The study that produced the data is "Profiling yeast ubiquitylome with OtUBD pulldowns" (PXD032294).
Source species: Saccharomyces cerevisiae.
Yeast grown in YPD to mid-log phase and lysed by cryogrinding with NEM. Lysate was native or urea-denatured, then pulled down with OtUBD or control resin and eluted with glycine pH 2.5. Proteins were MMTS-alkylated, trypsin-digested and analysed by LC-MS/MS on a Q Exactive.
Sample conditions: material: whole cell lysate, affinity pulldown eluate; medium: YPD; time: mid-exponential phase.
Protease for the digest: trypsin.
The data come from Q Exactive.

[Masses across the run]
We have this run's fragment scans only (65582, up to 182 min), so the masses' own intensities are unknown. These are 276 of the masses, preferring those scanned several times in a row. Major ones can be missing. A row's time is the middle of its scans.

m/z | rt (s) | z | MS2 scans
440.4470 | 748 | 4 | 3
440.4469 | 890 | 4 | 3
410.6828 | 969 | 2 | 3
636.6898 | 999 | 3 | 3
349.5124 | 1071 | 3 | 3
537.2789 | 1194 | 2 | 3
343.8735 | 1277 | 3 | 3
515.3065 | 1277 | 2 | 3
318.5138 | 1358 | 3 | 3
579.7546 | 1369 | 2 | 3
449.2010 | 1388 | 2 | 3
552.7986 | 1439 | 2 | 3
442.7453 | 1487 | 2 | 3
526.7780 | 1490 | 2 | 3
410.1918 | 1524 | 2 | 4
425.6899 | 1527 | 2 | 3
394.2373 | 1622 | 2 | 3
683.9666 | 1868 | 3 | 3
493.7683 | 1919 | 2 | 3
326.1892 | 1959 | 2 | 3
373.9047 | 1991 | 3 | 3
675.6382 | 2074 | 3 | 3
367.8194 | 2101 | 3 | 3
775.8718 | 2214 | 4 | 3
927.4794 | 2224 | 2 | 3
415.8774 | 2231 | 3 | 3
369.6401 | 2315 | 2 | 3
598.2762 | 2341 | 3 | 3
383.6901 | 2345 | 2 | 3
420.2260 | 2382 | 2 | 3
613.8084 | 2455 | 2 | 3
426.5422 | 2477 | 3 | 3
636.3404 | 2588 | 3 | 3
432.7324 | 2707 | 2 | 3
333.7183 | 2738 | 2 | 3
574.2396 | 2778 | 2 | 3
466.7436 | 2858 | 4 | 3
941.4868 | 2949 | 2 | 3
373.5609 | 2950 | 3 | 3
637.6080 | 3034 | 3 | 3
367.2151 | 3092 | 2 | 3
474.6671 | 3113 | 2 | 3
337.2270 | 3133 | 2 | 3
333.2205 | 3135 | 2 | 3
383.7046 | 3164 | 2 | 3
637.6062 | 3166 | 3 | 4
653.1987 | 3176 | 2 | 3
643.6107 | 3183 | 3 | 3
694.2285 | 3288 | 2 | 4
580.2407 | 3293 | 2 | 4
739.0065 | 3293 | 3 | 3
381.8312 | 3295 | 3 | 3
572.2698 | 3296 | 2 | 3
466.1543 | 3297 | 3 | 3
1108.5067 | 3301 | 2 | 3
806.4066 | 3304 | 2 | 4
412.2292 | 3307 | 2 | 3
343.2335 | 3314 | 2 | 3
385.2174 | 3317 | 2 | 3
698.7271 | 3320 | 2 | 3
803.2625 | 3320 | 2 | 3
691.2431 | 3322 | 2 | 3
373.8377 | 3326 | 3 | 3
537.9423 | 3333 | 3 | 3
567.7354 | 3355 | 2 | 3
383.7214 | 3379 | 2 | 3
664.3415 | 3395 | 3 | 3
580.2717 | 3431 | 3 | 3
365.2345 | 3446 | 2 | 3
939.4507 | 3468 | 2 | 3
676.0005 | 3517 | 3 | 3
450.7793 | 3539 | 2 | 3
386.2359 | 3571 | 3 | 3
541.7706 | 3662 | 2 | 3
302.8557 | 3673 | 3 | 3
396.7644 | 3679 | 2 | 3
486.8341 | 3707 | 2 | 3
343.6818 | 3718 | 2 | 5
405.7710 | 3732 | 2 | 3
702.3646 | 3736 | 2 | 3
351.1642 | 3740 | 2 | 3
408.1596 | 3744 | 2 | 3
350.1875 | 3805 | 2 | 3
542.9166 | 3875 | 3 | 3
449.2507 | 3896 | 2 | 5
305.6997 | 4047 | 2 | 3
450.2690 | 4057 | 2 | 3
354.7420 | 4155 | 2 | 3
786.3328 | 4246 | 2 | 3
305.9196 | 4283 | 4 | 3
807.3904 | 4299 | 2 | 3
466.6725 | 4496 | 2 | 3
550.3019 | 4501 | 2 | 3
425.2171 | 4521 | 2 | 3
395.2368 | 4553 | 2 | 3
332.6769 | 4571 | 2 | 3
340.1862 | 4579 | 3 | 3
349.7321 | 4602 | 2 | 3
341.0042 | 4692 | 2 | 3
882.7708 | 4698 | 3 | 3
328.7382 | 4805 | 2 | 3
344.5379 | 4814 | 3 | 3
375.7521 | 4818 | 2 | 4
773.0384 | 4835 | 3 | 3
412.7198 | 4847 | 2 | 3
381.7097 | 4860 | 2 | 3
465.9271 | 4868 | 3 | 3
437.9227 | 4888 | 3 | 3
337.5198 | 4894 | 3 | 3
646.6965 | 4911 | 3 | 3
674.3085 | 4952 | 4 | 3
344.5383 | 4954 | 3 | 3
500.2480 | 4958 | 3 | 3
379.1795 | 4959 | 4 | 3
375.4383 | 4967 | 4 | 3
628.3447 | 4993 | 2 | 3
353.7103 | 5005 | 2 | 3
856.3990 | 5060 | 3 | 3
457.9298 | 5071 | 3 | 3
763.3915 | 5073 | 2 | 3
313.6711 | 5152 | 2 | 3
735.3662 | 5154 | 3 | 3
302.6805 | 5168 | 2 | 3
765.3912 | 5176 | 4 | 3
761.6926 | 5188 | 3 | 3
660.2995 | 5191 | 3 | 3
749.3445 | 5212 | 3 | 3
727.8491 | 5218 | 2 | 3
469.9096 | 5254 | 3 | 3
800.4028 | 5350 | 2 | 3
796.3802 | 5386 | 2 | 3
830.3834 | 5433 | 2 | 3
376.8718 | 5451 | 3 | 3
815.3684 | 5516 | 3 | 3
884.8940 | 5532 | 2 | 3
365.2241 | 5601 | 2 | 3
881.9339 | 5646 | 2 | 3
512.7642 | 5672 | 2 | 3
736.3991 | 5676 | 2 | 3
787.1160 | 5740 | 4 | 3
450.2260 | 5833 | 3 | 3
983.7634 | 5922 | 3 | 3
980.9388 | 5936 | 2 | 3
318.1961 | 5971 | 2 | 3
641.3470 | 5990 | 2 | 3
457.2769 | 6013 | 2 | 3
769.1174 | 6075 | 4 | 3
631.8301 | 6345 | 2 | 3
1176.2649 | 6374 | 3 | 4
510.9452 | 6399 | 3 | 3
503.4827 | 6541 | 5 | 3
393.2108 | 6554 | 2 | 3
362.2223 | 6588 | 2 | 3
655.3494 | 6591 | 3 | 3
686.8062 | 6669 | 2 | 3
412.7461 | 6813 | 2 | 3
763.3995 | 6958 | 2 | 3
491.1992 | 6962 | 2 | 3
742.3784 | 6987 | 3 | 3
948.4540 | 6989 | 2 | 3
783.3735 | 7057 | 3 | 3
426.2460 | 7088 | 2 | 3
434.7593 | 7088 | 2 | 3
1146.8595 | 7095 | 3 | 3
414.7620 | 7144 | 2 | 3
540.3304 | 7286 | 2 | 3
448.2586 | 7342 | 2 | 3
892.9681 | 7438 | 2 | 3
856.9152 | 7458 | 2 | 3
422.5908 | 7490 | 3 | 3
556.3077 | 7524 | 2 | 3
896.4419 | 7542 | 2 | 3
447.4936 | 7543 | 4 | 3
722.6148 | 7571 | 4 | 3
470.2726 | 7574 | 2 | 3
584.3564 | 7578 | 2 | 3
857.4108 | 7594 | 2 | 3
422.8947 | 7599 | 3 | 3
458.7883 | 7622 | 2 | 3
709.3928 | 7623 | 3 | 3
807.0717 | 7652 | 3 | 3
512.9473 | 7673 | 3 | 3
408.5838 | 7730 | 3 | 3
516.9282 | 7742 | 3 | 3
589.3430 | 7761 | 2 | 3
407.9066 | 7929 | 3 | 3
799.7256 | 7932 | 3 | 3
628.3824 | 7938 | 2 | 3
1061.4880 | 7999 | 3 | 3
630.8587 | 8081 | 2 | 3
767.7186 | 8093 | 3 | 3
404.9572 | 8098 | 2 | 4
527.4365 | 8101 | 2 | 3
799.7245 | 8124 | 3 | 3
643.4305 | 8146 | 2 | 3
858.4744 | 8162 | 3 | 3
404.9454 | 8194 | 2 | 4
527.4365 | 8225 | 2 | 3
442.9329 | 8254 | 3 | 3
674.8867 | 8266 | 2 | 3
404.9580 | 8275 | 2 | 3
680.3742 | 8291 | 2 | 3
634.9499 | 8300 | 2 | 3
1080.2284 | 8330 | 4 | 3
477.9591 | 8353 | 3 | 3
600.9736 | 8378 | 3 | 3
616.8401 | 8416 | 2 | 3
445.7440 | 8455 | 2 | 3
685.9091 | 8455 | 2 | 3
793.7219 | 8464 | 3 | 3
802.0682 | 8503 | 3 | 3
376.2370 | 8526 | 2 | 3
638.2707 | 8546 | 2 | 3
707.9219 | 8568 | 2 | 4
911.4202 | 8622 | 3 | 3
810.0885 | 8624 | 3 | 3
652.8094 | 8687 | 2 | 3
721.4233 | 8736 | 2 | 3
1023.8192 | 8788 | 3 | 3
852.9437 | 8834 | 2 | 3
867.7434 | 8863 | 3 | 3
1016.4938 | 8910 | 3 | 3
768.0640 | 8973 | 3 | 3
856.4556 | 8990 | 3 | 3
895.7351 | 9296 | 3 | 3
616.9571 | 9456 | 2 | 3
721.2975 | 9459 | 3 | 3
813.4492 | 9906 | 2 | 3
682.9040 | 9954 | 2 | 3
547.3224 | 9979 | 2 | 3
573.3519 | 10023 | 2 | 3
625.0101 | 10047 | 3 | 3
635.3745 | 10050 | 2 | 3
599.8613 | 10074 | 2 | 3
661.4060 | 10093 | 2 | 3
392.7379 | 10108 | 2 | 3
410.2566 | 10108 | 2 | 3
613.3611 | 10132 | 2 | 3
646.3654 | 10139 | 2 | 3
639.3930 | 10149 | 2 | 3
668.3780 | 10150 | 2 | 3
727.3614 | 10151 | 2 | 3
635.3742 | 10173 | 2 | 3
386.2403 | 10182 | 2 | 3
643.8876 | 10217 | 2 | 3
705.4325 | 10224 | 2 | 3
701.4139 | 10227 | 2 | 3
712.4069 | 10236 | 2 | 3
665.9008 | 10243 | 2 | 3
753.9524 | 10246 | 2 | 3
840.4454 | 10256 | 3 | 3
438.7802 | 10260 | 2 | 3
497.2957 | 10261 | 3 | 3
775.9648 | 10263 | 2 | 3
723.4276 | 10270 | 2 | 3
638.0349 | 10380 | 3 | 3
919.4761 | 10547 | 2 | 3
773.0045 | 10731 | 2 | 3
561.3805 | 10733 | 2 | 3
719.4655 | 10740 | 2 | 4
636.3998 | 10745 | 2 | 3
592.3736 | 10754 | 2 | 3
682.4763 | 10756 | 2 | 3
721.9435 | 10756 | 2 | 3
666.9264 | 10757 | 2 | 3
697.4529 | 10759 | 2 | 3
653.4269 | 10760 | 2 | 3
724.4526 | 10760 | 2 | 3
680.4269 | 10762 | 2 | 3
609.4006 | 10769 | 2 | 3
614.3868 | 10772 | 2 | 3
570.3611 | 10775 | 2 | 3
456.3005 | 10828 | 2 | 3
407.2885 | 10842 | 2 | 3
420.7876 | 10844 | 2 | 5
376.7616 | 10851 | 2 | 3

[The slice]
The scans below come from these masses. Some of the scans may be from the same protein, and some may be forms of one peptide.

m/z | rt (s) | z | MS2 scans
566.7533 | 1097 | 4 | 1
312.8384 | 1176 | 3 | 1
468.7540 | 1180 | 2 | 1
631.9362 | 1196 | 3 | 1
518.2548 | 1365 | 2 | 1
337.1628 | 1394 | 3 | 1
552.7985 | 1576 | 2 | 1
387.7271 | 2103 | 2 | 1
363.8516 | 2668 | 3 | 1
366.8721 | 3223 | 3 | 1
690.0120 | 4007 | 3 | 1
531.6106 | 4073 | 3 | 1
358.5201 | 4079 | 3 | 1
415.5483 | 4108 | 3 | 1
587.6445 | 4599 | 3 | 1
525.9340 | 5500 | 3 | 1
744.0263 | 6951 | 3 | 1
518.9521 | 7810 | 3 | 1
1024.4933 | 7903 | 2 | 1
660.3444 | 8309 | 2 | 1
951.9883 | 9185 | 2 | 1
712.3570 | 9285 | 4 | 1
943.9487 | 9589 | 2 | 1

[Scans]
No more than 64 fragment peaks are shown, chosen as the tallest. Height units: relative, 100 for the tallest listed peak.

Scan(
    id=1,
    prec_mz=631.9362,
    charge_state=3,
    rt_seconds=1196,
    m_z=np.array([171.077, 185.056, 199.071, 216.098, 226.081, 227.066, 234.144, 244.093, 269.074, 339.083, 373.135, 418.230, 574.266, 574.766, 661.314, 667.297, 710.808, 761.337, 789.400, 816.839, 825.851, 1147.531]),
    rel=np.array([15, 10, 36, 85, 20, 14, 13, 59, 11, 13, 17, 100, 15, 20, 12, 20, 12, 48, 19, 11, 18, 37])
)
Matched peaks: y4 at 418.230, a2 at 216.098, b2 at 244.093, y15(2+) at 761.337, y11 at 1147.531, y13(2+) at 667.297, b2-18 at 226.081, y11(2+) isotope at 574.766, y7 at 789.400, y16(2+) at 825.851, b3 at 373.135, y11(2+) at 574.266, b2-17 at 227.066, y2 at 234.144, y14(2+) at 710.808, y6 at 661.314, y16-18(2+) at 816.839
Candidate sequences:
1. NEETSGEGGEDKNEPSSK 99%

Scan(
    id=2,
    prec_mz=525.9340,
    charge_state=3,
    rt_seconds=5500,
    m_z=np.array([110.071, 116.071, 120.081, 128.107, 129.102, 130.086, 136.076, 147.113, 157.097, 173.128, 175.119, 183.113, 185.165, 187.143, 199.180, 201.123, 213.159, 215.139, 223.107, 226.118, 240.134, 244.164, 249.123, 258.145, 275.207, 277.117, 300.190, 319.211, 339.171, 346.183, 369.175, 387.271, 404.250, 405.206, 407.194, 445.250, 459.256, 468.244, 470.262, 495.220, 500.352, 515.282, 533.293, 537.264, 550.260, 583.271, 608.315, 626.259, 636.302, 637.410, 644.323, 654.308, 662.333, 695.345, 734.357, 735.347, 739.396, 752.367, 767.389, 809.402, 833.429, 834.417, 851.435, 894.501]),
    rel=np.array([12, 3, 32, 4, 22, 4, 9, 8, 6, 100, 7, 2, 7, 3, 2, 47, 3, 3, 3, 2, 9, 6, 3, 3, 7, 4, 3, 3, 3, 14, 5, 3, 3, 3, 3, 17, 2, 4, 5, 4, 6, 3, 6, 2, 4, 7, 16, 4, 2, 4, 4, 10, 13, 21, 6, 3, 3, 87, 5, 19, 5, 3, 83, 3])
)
Matched peaks: immonium F at 120.081, y1-18 at 129.102, y6 at 809.402, y5 at 662.333, b6 at 654.308, b2 at 240.134, y1 at 147.113, y2 at 275.207, b5 at 583.271, y4 at 533.293, b3 at 369.175, b7 at 767.389, y1-17 at 130.086, b4 at 468.244, y5-18 at 644.323, y6(2+) at 405.206, b2-17 at 223.107, a7 at 739.396, y3 at 404.250, y4-18(2+) at 258.145, y4-18 at 515.282, b6-18 at 636.302
Candidate sequences:
1. [-17.0265]-QKEVDALFEEEKK 99%

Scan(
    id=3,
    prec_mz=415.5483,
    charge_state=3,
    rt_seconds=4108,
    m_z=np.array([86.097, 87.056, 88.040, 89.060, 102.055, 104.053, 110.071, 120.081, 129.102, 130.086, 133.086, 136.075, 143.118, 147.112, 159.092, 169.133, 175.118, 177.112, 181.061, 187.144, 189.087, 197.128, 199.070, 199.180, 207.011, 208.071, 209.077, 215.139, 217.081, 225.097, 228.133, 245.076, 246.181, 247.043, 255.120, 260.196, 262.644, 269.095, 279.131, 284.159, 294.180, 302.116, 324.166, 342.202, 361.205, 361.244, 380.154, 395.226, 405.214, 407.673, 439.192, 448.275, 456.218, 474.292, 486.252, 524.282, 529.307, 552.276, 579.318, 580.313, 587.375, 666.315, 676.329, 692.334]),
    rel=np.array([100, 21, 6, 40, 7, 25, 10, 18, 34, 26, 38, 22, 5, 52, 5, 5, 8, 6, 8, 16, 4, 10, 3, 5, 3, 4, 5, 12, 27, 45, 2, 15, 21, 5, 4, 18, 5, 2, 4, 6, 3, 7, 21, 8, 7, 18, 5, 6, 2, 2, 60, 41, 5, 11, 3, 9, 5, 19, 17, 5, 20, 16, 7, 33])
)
Matched peaks: immonium L/I at 86.097, b4 at 439.192, y1 at 147.112, b2 at 225.097, y4 at 448.275, y1-18 at 129.102, y1-17 at 130.086, immonium M at 104.053, immonium N at 87.056, b3 at 324.166, b5 at 552.276, y3 at 361.244, y2 at 260.196, y5 at 579.318, int TI-28 at 187.144, b6 at 666.315, int TI at 215.139, int TI-18 at 197.128, immonium H at 110.071, a5 at 524.282, y6-17 at 676.329, immonium D at 88.040, int ST at 189.087, int IN at 228.133
Candidate sequences:
1. SHVDINMSTIK 99%

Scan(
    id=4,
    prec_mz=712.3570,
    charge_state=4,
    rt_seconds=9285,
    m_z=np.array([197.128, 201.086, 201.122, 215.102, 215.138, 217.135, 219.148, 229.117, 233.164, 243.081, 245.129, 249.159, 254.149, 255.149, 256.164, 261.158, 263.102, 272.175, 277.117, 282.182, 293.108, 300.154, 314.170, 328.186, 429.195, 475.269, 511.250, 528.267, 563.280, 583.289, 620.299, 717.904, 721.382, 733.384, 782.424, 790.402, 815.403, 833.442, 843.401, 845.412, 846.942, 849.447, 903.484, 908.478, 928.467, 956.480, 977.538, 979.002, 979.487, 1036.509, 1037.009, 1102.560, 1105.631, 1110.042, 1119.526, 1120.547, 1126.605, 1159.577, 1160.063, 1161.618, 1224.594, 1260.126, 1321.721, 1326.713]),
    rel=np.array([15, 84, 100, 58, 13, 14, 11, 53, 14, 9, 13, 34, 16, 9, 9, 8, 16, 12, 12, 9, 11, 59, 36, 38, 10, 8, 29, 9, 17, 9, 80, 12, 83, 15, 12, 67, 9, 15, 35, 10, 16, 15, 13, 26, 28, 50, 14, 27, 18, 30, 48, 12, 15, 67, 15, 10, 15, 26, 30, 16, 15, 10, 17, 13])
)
Matched peaks: y6 at 721.382, y18(2+) at 1110.042, int DIA at 300.154, b2 at 215.102, y17(2+) isotope at 1037.009, b3 at 328.186, int IAE at 314.170, y17(2+) at 1036.509, y4 at 511.250, y15(2+) at 928.467, y16(2+) at 979.002, y19(2+) at 1159.577, y11 at 1321.721, y14(2+) at 846.942, y7 at 849.447, y9 at 1105.631, y8 at 977.538, y12(2+) at 717.904, y13(2+) at 782.424, int DIAE at 429.195, b22-17(2+) at 1260.126, b5 at 528.267
Candidate sequences:
1. VDIAEVFDTYEEITDKKQPLSNYK isolated at M+1 99%

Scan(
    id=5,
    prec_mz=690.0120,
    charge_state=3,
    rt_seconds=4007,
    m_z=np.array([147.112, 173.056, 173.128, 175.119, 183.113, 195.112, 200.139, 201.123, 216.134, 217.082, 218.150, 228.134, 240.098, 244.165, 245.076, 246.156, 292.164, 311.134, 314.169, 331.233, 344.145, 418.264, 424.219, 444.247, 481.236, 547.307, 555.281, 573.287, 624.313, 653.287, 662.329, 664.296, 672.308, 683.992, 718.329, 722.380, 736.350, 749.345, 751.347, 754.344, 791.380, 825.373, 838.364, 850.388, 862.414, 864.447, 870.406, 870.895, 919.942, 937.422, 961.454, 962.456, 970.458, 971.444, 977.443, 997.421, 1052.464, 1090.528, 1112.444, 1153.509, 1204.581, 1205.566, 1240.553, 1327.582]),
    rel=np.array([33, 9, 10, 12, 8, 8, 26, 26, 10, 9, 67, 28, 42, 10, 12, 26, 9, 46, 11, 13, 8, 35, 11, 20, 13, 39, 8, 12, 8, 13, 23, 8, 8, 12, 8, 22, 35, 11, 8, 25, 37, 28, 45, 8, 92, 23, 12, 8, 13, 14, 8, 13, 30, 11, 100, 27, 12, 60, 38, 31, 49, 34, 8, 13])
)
Matched peaks: y9 at 977.443, y8 at 862.414, y2 at 218.150, y10 at 1090.528, y5 at 547.307, y7 at 791.380, y4 at 418.264, b6 at 736.350, y1 at 147.112, y17(2+) at 970.458, int NL at 228.134, y2-17 at 201.123, y2-18 at 200.139, y6 at 662.329, b7 at 864.447, b4 at 444.247, y3 at 331.233, b8-17(2+) at 481.236, y16(2+) at 919.942, b5 at 573.287, int DE at 245.076, y15(2+) at 870.406, int ES at 217.082, int YK at 292.164, int VDE at 344.145, b5-18 at 555.281, b17(2+) at 961.454
Candidate sequences:
1. KTVDEYKNLDAEDESLAK 90%

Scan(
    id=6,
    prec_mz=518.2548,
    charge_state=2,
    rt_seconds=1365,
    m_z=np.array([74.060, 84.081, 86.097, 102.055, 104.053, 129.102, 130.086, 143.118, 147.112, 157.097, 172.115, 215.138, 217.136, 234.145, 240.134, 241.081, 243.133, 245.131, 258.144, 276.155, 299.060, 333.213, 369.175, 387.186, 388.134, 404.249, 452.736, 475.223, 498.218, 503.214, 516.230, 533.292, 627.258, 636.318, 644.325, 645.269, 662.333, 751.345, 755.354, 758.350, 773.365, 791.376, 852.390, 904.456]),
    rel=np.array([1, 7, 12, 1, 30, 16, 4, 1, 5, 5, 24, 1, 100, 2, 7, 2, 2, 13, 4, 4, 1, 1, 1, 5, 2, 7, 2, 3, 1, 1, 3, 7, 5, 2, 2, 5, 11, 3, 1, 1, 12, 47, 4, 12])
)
Matched peaks: a2 at 217.136, y6 at 791.376, immonium M at 104.053, y1-18 at 129.102, b2 at 245.131, immonium L/I at 86.097, y6-18 at 773.365, y7 at 904.456, y5 at 662.333, y4 at 533.292, y3 at 404.249, immonium K-17 at 84.081, y6-18(2+) at 387.186, y1 at 147.112, y2-18 at 258.144, y2 at 276.155, y1-17 at 130.086, int EEEK at 516.230, a4 at 475.223, int IE at 243.133, int EEE at 388.134, y7(2+) at 452.736, y5-18 at 644.325, immonium E at 102.055, b4 at 503.214, int IE-28 at 215.138
Candidate sequences:
1. MIEEEKEK 99%

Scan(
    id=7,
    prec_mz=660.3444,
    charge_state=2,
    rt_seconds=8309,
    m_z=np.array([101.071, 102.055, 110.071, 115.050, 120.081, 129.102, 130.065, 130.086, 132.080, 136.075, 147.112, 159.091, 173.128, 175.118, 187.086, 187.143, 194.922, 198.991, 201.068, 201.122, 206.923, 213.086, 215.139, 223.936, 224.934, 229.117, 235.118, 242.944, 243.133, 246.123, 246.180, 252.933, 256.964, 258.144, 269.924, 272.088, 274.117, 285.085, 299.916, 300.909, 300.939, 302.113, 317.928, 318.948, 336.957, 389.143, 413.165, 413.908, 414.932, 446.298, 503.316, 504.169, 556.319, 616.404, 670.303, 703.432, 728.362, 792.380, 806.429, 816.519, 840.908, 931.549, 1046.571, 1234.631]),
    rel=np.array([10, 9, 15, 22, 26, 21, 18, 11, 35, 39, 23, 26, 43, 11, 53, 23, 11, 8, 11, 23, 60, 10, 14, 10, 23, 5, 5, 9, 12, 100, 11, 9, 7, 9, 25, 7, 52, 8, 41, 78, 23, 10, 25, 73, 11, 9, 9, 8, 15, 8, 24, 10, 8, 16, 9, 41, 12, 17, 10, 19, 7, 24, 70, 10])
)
Matched peaks: a2 at 246.123, y10 at 1046.571, b2 at 274.117, y7 at 703.432, immonium W at 159.091, y5 at 503.316, y9 at 931.549, y1 at 147.112, y1-18 at 129.102, y8 at 816.519, y6 at 616.404, y1-17 at 130.086, y2 at 246.180, b4 at 504.169, b3 at 389.143, int SIG at 258.144, y4 at 446.298
Candidate sequences:
1. SWDDLSIGSIVK 99%

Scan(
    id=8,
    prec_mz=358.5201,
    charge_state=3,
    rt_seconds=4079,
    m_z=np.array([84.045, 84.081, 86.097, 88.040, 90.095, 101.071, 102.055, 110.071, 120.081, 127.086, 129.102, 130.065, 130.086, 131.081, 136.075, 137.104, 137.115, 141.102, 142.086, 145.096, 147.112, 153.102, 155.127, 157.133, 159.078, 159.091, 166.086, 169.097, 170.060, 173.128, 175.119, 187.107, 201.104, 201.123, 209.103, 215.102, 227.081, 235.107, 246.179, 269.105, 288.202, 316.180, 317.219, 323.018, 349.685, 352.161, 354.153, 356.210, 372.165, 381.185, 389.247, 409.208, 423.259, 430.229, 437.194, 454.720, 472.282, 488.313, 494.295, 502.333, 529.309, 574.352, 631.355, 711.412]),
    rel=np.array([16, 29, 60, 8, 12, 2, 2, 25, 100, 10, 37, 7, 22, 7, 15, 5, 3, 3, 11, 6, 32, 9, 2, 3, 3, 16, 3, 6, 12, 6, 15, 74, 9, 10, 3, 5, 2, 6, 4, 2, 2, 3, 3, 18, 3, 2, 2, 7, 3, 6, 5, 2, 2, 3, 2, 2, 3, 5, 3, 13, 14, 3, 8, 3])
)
Matched peaks: a2 at 187.107, immonium L/I at 86.097, y1-18 at 129.102, y1 at 147.112, immonium K-17 at 84.081, immonium H at 110.071, y1-17 at 130.086, immonium Y at 136.075, y5 at 631.355, a1 at 88.040, b2 at 215.102, y4 at 494.295, y5(2+) at 316.180, int HAY at 372.165, y7(2+) at 430.229, int PMHA at 437.194, y3 at 423.259
Candidate sequences:
1. DVPMHAYIK 98%

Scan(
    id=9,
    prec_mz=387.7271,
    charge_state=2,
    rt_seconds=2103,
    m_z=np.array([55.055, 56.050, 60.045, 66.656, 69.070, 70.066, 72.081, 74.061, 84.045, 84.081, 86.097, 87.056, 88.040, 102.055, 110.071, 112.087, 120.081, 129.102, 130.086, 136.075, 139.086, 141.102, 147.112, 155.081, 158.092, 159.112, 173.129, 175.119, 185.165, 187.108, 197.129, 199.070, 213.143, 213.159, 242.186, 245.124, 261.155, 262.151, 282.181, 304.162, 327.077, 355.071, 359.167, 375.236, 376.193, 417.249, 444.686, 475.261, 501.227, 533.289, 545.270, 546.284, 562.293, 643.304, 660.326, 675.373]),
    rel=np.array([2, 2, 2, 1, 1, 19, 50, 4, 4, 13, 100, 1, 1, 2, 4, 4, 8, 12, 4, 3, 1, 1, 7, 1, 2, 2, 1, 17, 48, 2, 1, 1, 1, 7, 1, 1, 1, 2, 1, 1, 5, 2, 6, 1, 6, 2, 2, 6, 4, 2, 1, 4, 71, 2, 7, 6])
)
Matched peaks: immonium L/I at 86.097, y5 at 562.293, immonium V at 72.081, a2 at 185.165, y1 at 175.119, b2 at 213.159, y6 at 675.373, y4 at 475.261, y3 at 376.193, y3-17 at 359.167, immonium R-17 at 112.087, y2 at 262.151, int SV-28 at 159.112, y1-17 at 158.092, int SV at 187.108, immonium S at 60.045, y5-17 at 545.270, immonium N at 87.056, b3-18 at 282.181, y2-17 at 245.124
Candidate sequences:
1. VISVNSR 99%

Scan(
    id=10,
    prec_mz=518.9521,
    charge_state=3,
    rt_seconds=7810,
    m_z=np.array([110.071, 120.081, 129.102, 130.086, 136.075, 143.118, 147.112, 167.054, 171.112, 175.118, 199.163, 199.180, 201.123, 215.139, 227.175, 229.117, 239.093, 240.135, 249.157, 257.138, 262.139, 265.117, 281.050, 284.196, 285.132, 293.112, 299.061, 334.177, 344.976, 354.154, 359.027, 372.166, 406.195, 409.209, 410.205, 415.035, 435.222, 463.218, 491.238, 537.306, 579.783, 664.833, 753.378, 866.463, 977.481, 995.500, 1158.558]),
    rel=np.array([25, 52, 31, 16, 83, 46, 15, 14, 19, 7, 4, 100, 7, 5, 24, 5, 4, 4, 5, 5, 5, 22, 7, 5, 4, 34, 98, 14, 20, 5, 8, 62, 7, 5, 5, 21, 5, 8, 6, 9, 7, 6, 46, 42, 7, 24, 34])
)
Matched peaks: a2 at 199.180, immonium Y at 136.075, immonium F at 120.081, y6 at 753.378, int LG-28 at 143.118, y7 at 866.463, int YE at 293.112, y9 at 1158.558, y1-18 at 129.102, y8 at 995.500, b2 at 227.175, int YE-28 at 265.117, int LG at 171.112, y1-17 at 130.086, y1 at 147.112, int GIY at 334.177, y4 at 537.306, int GIYE at 463.218, y8-18 at 977.481, int IYE at 406.195, y9(2+) at 579.783, int IS at 201.123, y11(2+) at 664.833, y3 at 409.209, b3 at 284.196, y2 at 262.139
Candidate sequences:
1. LLGIYEISEKFDK 99%

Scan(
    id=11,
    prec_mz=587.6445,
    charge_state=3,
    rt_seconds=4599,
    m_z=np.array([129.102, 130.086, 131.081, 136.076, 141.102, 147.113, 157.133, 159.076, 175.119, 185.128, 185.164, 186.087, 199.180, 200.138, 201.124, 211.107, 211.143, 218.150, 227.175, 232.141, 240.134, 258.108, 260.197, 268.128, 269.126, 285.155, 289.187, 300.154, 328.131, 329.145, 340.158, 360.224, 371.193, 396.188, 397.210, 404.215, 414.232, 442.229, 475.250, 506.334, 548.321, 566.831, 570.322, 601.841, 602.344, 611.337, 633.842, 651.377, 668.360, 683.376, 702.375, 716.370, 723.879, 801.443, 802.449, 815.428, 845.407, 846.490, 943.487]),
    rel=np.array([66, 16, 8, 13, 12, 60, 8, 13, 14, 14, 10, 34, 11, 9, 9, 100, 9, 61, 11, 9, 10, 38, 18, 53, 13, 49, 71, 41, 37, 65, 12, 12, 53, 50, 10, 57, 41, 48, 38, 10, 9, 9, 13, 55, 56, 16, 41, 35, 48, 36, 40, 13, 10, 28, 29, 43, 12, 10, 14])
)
Matched peaks: nothing assigned
Candidate sequences: unassigned

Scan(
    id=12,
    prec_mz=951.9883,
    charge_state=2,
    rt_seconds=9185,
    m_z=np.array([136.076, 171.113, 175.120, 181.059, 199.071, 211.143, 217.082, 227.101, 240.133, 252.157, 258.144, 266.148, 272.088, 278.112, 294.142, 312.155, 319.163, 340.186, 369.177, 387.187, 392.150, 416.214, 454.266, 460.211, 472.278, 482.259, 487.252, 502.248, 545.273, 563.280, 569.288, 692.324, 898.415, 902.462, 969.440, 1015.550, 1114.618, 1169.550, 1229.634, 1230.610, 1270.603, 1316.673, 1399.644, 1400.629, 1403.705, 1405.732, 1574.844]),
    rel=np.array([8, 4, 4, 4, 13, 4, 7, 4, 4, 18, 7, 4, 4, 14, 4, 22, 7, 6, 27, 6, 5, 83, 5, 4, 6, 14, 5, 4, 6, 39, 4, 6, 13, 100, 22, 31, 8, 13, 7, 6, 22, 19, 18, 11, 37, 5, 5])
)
Matched peaks: y8 at 902.462, y4 at 416.214, y5 at 563.280, y13 at 1403.705, y9 at 1015.550, b4-18 at 369.177, b3-18 at 312.155, y12 at 1316.673, b5-18 at 482.259, b2-18 at 199.071, y10 at 1114.618, b2 at 217.082, y3 at 319.163, y11 at 1229.634, int SLG at 258.144, int PLE at 340.186, b4 at 387.187, y6 at 692.324, y5-18 at 545.273, int PLEF at 487.252, b6-18 at 569.288, int LP at 211.143, int SLG-18 at 240.133, int LG at 171.113
Candidate sequences:
1. ESLGLSSDVLPLEFPGDK 99%

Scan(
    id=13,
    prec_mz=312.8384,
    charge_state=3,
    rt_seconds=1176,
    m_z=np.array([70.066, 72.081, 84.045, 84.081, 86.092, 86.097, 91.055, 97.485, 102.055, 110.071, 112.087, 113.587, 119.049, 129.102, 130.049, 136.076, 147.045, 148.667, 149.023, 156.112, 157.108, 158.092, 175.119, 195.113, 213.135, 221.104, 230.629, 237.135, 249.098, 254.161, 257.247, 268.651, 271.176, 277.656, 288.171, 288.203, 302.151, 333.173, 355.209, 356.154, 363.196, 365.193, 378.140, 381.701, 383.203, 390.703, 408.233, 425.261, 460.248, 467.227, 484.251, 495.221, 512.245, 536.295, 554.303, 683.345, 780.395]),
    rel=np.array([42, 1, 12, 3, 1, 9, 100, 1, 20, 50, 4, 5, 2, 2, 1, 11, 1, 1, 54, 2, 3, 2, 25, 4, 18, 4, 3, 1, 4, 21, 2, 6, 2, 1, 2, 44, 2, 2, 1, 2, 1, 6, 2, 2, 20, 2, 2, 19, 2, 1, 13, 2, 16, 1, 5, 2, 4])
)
Matched peaks: immonium H at 110.071, y2 at 288.203, immonium P at 70.066, y1 at 175.119, b2 at 254.161, immonium E at 102.055, b3 at 383.203, y3 at 425.261, y3(2+) at 213.135, b4 at 512.245, a4 at 484.251, immonium E-18 at 84.045, immonium L/I at 86.097, y4-18(2+) at 268.651, b3-18 at 365.193, y4 at 554.303, immonium R-17 at 112.087, y6 at 780.395, y1-18 at 157.108, y6(2+) at 390.703, y5 at 683.345, y2-17 at 271.176, y3-17 at 408.233, y1-17 at 158.092, y5-18(2+) at 333.173, b6(2+) at 381.701, b4-17 at 495.221, a3 at 355.209, y4-18 at 536.295, b2-17 at 237.135, y4(2+) at 277.656
Candidate sequences:
1. RPEEHLR 99%

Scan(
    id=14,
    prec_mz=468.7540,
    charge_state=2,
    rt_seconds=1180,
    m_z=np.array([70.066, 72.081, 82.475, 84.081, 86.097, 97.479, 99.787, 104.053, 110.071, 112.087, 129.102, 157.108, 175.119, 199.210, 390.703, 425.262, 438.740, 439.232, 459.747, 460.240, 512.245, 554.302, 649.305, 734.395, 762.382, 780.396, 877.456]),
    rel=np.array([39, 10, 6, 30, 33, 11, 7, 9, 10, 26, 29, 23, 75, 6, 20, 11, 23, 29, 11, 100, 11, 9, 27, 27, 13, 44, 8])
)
Same neutral mass as scan 13, in a different charge state and at about the same time. Recurring here: scan 13's b4, y1, y3, y4, y6 and y6(2+).
Matched peaks: precursor-17(2+) at 460.240, y1 at 175.119, y6 at 780.396, immonium P at 70.066, immonium L/I at 86.097, a6 at 734.395, b5 at 649.305, immonium R-17 at 112.087, y1-18 at 157.108, y6(2+) at 390.703, b6 at 762.382, b4 at 512.245, y3 at 425.262, precursor-18(2+) at 459.747, immonium H at 110.071, y4 at 554.302
Candidate sequences:
1. RPEEHLR 99%

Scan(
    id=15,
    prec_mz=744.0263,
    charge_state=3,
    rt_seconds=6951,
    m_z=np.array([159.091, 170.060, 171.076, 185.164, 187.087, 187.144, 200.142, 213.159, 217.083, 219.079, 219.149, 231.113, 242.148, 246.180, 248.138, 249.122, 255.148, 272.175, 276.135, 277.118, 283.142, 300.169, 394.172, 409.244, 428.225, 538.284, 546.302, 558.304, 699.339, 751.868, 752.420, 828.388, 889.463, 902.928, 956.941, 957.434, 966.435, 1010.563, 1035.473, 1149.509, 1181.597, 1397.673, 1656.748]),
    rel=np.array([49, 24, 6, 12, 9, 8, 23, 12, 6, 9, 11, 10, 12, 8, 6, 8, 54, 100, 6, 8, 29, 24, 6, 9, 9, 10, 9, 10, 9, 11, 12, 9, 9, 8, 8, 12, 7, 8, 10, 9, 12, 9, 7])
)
Matched peaks: a2 at 272.175, immonium W at 159.091, b2 at 300.169, y10 at 1181.597, int LQ at 242.148, y16-17(2+) at 957.434, y6 at 752.420, y4 at 538.284, y3 at 409.244, y12 at 1397.673, y14(2+) at 828.388, b3 at 428.225, y12(2+) at 699.339, int FE-28 at 249.122, y16-18(2+) at 956.941, int FE at 277.118, y2 at 246.180, int QF-28 at 248.138, int QF at 276.135
Candidate sequences:
1. WLQFEESEGDEKTIEYVK 99%

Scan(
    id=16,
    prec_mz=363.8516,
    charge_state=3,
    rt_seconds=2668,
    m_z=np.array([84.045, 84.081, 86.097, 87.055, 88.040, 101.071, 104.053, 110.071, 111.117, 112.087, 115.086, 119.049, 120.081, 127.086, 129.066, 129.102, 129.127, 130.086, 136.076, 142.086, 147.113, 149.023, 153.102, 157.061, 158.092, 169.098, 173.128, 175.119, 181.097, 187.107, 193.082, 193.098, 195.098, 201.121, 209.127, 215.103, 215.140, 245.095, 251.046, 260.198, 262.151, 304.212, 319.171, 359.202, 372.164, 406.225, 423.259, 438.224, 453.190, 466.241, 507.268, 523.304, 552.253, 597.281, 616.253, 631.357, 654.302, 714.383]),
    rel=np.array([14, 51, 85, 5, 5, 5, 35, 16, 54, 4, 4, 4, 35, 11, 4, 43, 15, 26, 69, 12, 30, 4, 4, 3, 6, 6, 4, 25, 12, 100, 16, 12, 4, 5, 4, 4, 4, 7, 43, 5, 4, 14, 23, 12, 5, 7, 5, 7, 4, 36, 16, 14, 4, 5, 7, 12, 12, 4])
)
Against scan 8, the neutral mass is about 15.99 Da heavier. Shared peaks include that scan's b2, y1, y3 and y5. Moved by the same mass, divided by the ion's charge: that scan's y7(2+) to 438.224.
Matched peaks: a2 at 187.107, immonium L/I at 86.097, immonium Y at 136.076, immonium K-17 at 84.081, y1-18 at 129.102, immonium M at 104.053, y1 at 147.113, y1-17 at 130.086, immonium H at 110.071, y5 at 631.357, y7(2+) at 438.224, int PM[+15.9949] at 245.095, y7-64(2+) at 406.225, int PM[+15.9949]HAY at 616.253, y2 at 260.198, y3 at 423.259, int HAY at 372.164, a1 at 88.040, int PM[+15.9949]HA at 453.190, b2 at 215.103
Candidate sequences:
1. DVPM[+15.9949]HAYIK 98%

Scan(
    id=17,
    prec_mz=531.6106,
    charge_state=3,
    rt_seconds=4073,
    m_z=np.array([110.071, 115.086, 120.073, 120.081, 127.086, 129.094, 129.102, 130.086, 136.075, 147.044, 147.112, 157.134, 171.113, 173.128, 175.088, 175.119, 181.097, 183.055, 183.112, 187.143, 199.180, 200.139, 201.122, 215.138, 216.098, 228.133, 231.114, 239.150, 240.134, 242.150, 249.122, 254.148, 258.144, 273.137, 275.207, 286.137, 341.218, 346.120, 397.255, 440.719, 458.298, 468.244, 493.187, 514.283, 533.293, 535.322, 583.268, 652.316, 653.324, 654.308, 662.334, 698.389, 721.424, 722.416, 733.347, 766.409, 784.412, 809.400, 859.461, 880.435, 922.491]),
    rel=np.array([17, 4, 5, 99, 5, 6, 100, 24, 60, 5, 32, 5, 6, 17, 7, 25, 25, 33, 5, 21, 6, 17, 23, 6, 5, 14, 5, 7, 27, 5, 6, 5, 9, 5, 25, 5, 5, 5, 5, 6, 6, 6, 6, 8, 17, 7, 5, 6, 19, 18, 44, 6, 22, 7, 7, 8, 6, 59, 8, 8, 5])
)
Against scan 2, this peptide measures about 17.03 Da heavier. Recurring here: scan 2's y1, y2, y4, y5 and y6. Shifted by that mass: scan 2's b7 to 784.412.
Matched peaks: y1-18 at 129.102, b2-18(2+) at 120.081, y6 at 809.400, y5 at 662.334, y1 at 147.112, b2-17 at 240.134, y2 at 275.207, y1-17 at 130.086, b6-18 at 653.324, b6-17 at 654.308, y4 at 533.293, y4-18(2+) at 258.144, b7-18 at 766.409, b2-18 at 239.150, b4-17 at 468.244, b7 at 784.412, b5-17 at 583.268, y7 at 922.491, int VDA at 286.137
Candidate sequences:
1. QKEVDALFEEEKK 99%

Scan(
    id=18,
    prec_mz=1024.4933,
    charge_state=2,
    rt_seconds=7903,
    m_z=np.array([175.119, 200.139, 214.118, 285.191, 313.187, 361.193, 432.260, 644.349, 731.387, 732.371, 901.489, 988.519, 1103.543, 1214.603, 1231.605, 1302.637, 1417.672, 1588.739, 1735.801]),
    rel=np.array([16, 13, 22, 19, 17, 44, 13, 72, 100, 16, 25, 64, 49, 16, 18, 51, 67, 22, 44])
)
Matched peaks: nothing assigned
Candidate sequences: no peptide assigned

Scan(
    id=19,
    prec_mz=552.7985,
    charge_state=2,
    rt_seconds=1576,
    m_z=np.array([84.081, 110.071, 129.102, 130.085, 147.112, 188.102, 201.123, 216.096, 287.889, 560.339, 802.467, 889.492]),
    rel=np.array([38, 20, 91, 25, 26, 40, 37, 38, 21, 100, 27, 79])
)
Matched peaks: y5 at 560.339, y1-18 at 129.102, y8 at 889.492, a2 at 188.102, b2 at 216.096, immonium K-17 at 84.081, int SL at 201.123, y7 at 802.467, y1 at 147.112, y1-17 at 130.085
Candidate sequences:
1. NTSLEPSTKK 90%

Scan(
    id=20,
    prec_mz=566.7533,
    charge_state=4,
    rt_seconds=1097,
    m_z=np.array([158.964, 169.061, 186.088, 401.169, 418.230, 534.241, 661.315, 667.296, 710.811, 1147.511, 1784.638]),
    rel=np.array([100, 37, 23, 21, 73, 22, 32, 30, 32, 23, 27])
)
Against scan 1, this peptide measures about 370.20 Da heavier. Recurring here: that scan's y4, y6, y11, y13(2+) and y14(2+).
Matched peaks: y4 at 418.230, b2-17 at 169.061, y6 at 661.315, y14(2+) at 710.811, y13(2+) at 667.296, b2 at 186.088, y11 at 1147.511, int EPSS at 401.169
Candidate sequences:
1. GQGKNEETSGEGGEDKNEPSSK 90%

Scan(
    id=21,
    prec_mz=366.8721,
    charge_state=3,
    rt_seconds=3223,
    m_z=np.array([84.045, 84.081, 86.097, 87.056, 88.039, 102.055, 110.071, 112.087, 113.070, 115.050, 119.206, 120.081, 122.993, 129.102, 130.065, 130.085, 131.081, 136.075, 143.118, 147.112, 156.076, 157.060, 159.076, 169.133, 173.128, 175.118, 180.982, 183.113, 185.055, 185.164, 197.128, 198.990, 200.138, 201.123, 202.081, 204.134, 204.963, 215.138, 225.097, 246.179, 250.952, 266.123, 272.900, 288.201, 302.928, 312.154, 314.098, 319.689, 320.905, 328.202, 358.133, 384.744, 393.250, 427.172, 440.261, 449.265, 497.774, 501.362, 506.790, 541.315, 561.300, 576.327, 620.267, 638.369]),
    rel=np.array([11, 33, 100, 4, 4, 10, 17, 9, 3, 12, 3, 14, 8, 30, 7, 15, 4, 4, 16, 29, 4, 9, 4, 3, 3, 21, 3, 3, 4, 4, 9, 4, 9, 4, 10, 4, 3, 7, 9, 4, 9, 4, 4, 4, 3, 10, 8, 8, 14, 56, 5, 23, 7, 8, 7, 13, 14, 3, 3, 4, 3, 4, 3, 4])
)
Matched peaks: immonium L/I at 86.097, y5(2+) at 328.202, y6(2+) at 384.744, y1 at 175.118, y8-17(2+) at 497.774, y7(2+) at 449.265, immonium E-18 at 84.045, immonium E at 102.055, b2 at 202.081, immonium R-17 at 112.087, y5-17(2+) at 319.689, b3-17 at 314.098, y7-18(2+) at 440.261, immonium N at 87.056, y5-17 at 638.369, b2-17 at 185.055, y4-17 at 541.315
Candidate sequences:
1. SNELPNLRR 98%

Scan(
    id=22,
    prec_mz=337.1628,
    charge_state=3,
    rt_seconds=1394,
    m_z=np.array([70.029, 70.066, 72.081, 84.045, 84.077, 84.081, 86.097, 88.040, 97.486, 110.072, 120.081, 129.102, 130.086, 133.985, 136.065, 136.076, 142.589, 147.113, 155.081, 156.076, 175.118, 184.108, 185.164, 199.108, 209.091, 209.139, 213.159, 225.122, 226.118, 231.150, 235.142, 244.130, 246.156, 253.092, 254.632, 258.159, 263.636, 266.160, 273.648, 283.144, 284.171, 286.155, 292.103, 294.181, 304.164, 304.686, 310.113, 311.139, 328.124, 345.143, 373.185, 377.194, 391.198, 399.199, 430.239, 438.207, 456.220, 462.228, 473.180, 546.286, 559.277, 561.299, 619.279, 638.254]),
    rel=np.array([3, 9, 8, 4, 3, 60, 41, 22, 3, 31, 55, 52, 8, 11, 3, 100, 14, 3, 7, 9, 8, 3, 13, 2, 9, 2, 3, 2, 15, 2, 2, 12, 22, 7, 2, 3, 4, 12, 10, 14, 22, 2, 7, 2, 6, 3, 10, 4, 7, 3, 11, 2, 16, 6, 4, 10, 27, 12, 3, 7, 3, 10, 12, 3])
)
Matched peaks: immonium Y at 136.076, immonium K-17 at 84.081, immonium F at 120.081, y1-18 at 129.102, immonium H at 110.072, y4 at 456.220, y2 at 284.171, a1 at 88.040, b3 at 391.198, b2-18 at 226.118, int FY-28 at 283.144, y2(2+) at 142.589, y5 at 619.279, y2-18 at 266.160, b2 at 244.130, b3-18 at 373.185, int GDH at 310.113, y4-18 at 438.207, y1-17 at 130.086, int DH at 253.092, y3 at 399.199, int FY at 311.139, y1 at 147.113, int YGDH at 473.180
Candidate sequences:
1. DKFYGDHK 99%

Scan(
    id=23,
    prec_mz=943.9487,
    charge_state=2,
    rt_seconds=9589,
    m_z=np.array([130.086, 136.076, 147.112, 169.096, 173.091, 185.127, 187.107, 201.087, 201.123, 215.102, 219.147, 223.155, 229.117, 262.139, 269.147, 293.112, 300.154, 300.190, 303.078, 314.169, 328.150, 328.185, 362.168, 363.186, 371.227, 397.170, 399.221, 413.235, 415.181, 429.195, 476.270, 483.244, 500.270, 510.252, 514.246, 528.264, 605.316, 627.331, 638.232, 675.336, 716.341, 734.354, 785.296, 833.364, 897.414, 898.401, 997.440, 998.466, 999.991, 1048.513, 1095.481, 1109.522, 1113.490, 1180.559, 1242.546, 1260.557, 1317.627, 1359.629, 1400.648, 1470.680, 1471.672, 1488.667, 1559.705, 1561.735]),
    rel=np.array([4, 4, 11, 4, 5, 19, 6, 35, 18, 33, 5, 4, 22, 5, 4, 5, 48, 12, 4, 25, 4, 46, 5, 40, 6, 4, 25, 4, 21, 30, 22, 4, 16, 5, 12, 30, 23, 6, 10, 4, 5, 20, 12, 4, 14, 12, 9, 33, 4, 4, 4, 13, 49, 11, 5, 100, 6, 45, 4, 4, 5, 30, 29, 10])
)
Matched peaks: y10 at 1260.557, y9 at 1113.490, int DIA at 300.154, b3 at 328.185, y11 at 1359.629, y3 at 363.186, int AE at 201.087, y8 at 998.466, b2 at 215.102, y12 at 1488.667, int DIAE at 429.195, b5 at 528.264, y13 at 1559.705, int IAE at 314.169, b4 at 399.221, y5 at 605.316, y4 at 476.270, int DI at 229.117, y6 at 734.354, int IA at 185.127, int DI-28 at 201.123, a5 at 500.270, y7 at 897.414, a3 at 300.190, y1 at 147.112, a2 at 187.107, a4 at 371.227, b6 at 627.331, int AE-28 at 173.091, int VFD at 362.168, int YE at 293.112, b5-18 at 510.252, y10-18 at 1242.546, y6-18 at 716.341, y2 at 262.139, y9-18 at 1095.481, y1-17 at 130.086, immonium Y at 136.076, int IAEV at 413.235
Candidate sequences:
1. VDIAEVFDTYEEITDK 99%

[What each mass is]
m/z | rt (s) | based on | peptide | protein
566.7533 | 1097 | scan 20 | GQGKNEETSGEGGEDKNEPSSK | TIM50
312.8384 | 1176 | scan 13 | RPEEHLR | RRP5
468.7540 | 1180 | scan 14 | RPEEHLR | RRP5
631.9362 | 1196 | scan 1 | NEETSGEGGEDKNEPSSK | TIM50
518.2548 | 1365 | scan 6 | MIEEEKEK | TIM50
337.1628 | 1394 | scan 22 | DKFYGDHK | TIM50
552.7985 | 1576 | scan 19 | NTSLEPSTKK | RRP5
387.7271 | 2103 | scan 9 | VISVNSR | RRP5
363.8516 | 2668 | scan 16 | DVPM[+15.9949]HAYIK | RRP5
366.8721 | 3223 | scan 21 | SNELPNLRR | RRP5
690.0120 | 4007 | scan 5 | KTVDEYKNLDAEDESLAK | RDI1
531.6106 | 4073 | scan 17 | QKEVDALFEEEKK | TIM50
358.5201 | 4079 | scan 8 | DVPMHAYIK | RRP5
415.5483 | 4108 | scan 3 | SHVDINMSTIK | RRP5
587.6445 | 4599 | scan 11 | unknown | -
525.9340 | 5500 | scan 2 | [-17.0265]-QKEVDALFEEEKK | TIM50
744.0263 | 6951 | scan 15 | WLQFEESEGDEKTIEYVK | RRP5
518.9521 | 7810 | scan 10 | LLGIYEISEKFDK | RRP5
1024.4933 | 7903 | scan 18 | unknown | -
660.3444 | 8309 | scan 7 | SWDDLSIGSIVK | RRP5
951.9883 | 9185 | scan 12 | ESLGLSSDVLPLEFPGDK | RDI1
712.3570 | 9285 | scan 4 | VDIAEVFDTYEEITDKKQPLSNYK isolated at M+1 | RRP5
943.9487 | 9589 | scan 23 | VDIAEVFDTYEEITDK | RRP5

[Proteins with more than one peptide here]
- Scans 1, 2, 6, 17, 20 and 22: 5 peptides of Mitochondrial import inner membrane translocase subunit TIM50 (TIM50, Q02776). These scans cover residues 72-93, 364-371, 412-419 and 456-468 of its 476 residues.
- Scans 3, 4, 7, 8, 9, 10, 13, 14, 15, 16, 19, 21 and 23: 11 peptides of rRNA biogenesis protein RRP5 (RRP5, Q05022). These scans cover residues 198-206, 221-230, 566-572, 646-652, 794-802, 888-899, 922-945, 1076-1086, 1553-1565 and 1695-1712 of its 1729 residues.
- Scans 5 and 12: 2 peptides of Rho GDP-dissociation inhibitor (RDI1, Q12434). These scans cover residues 26-43 and 46-63 of its 202 residues.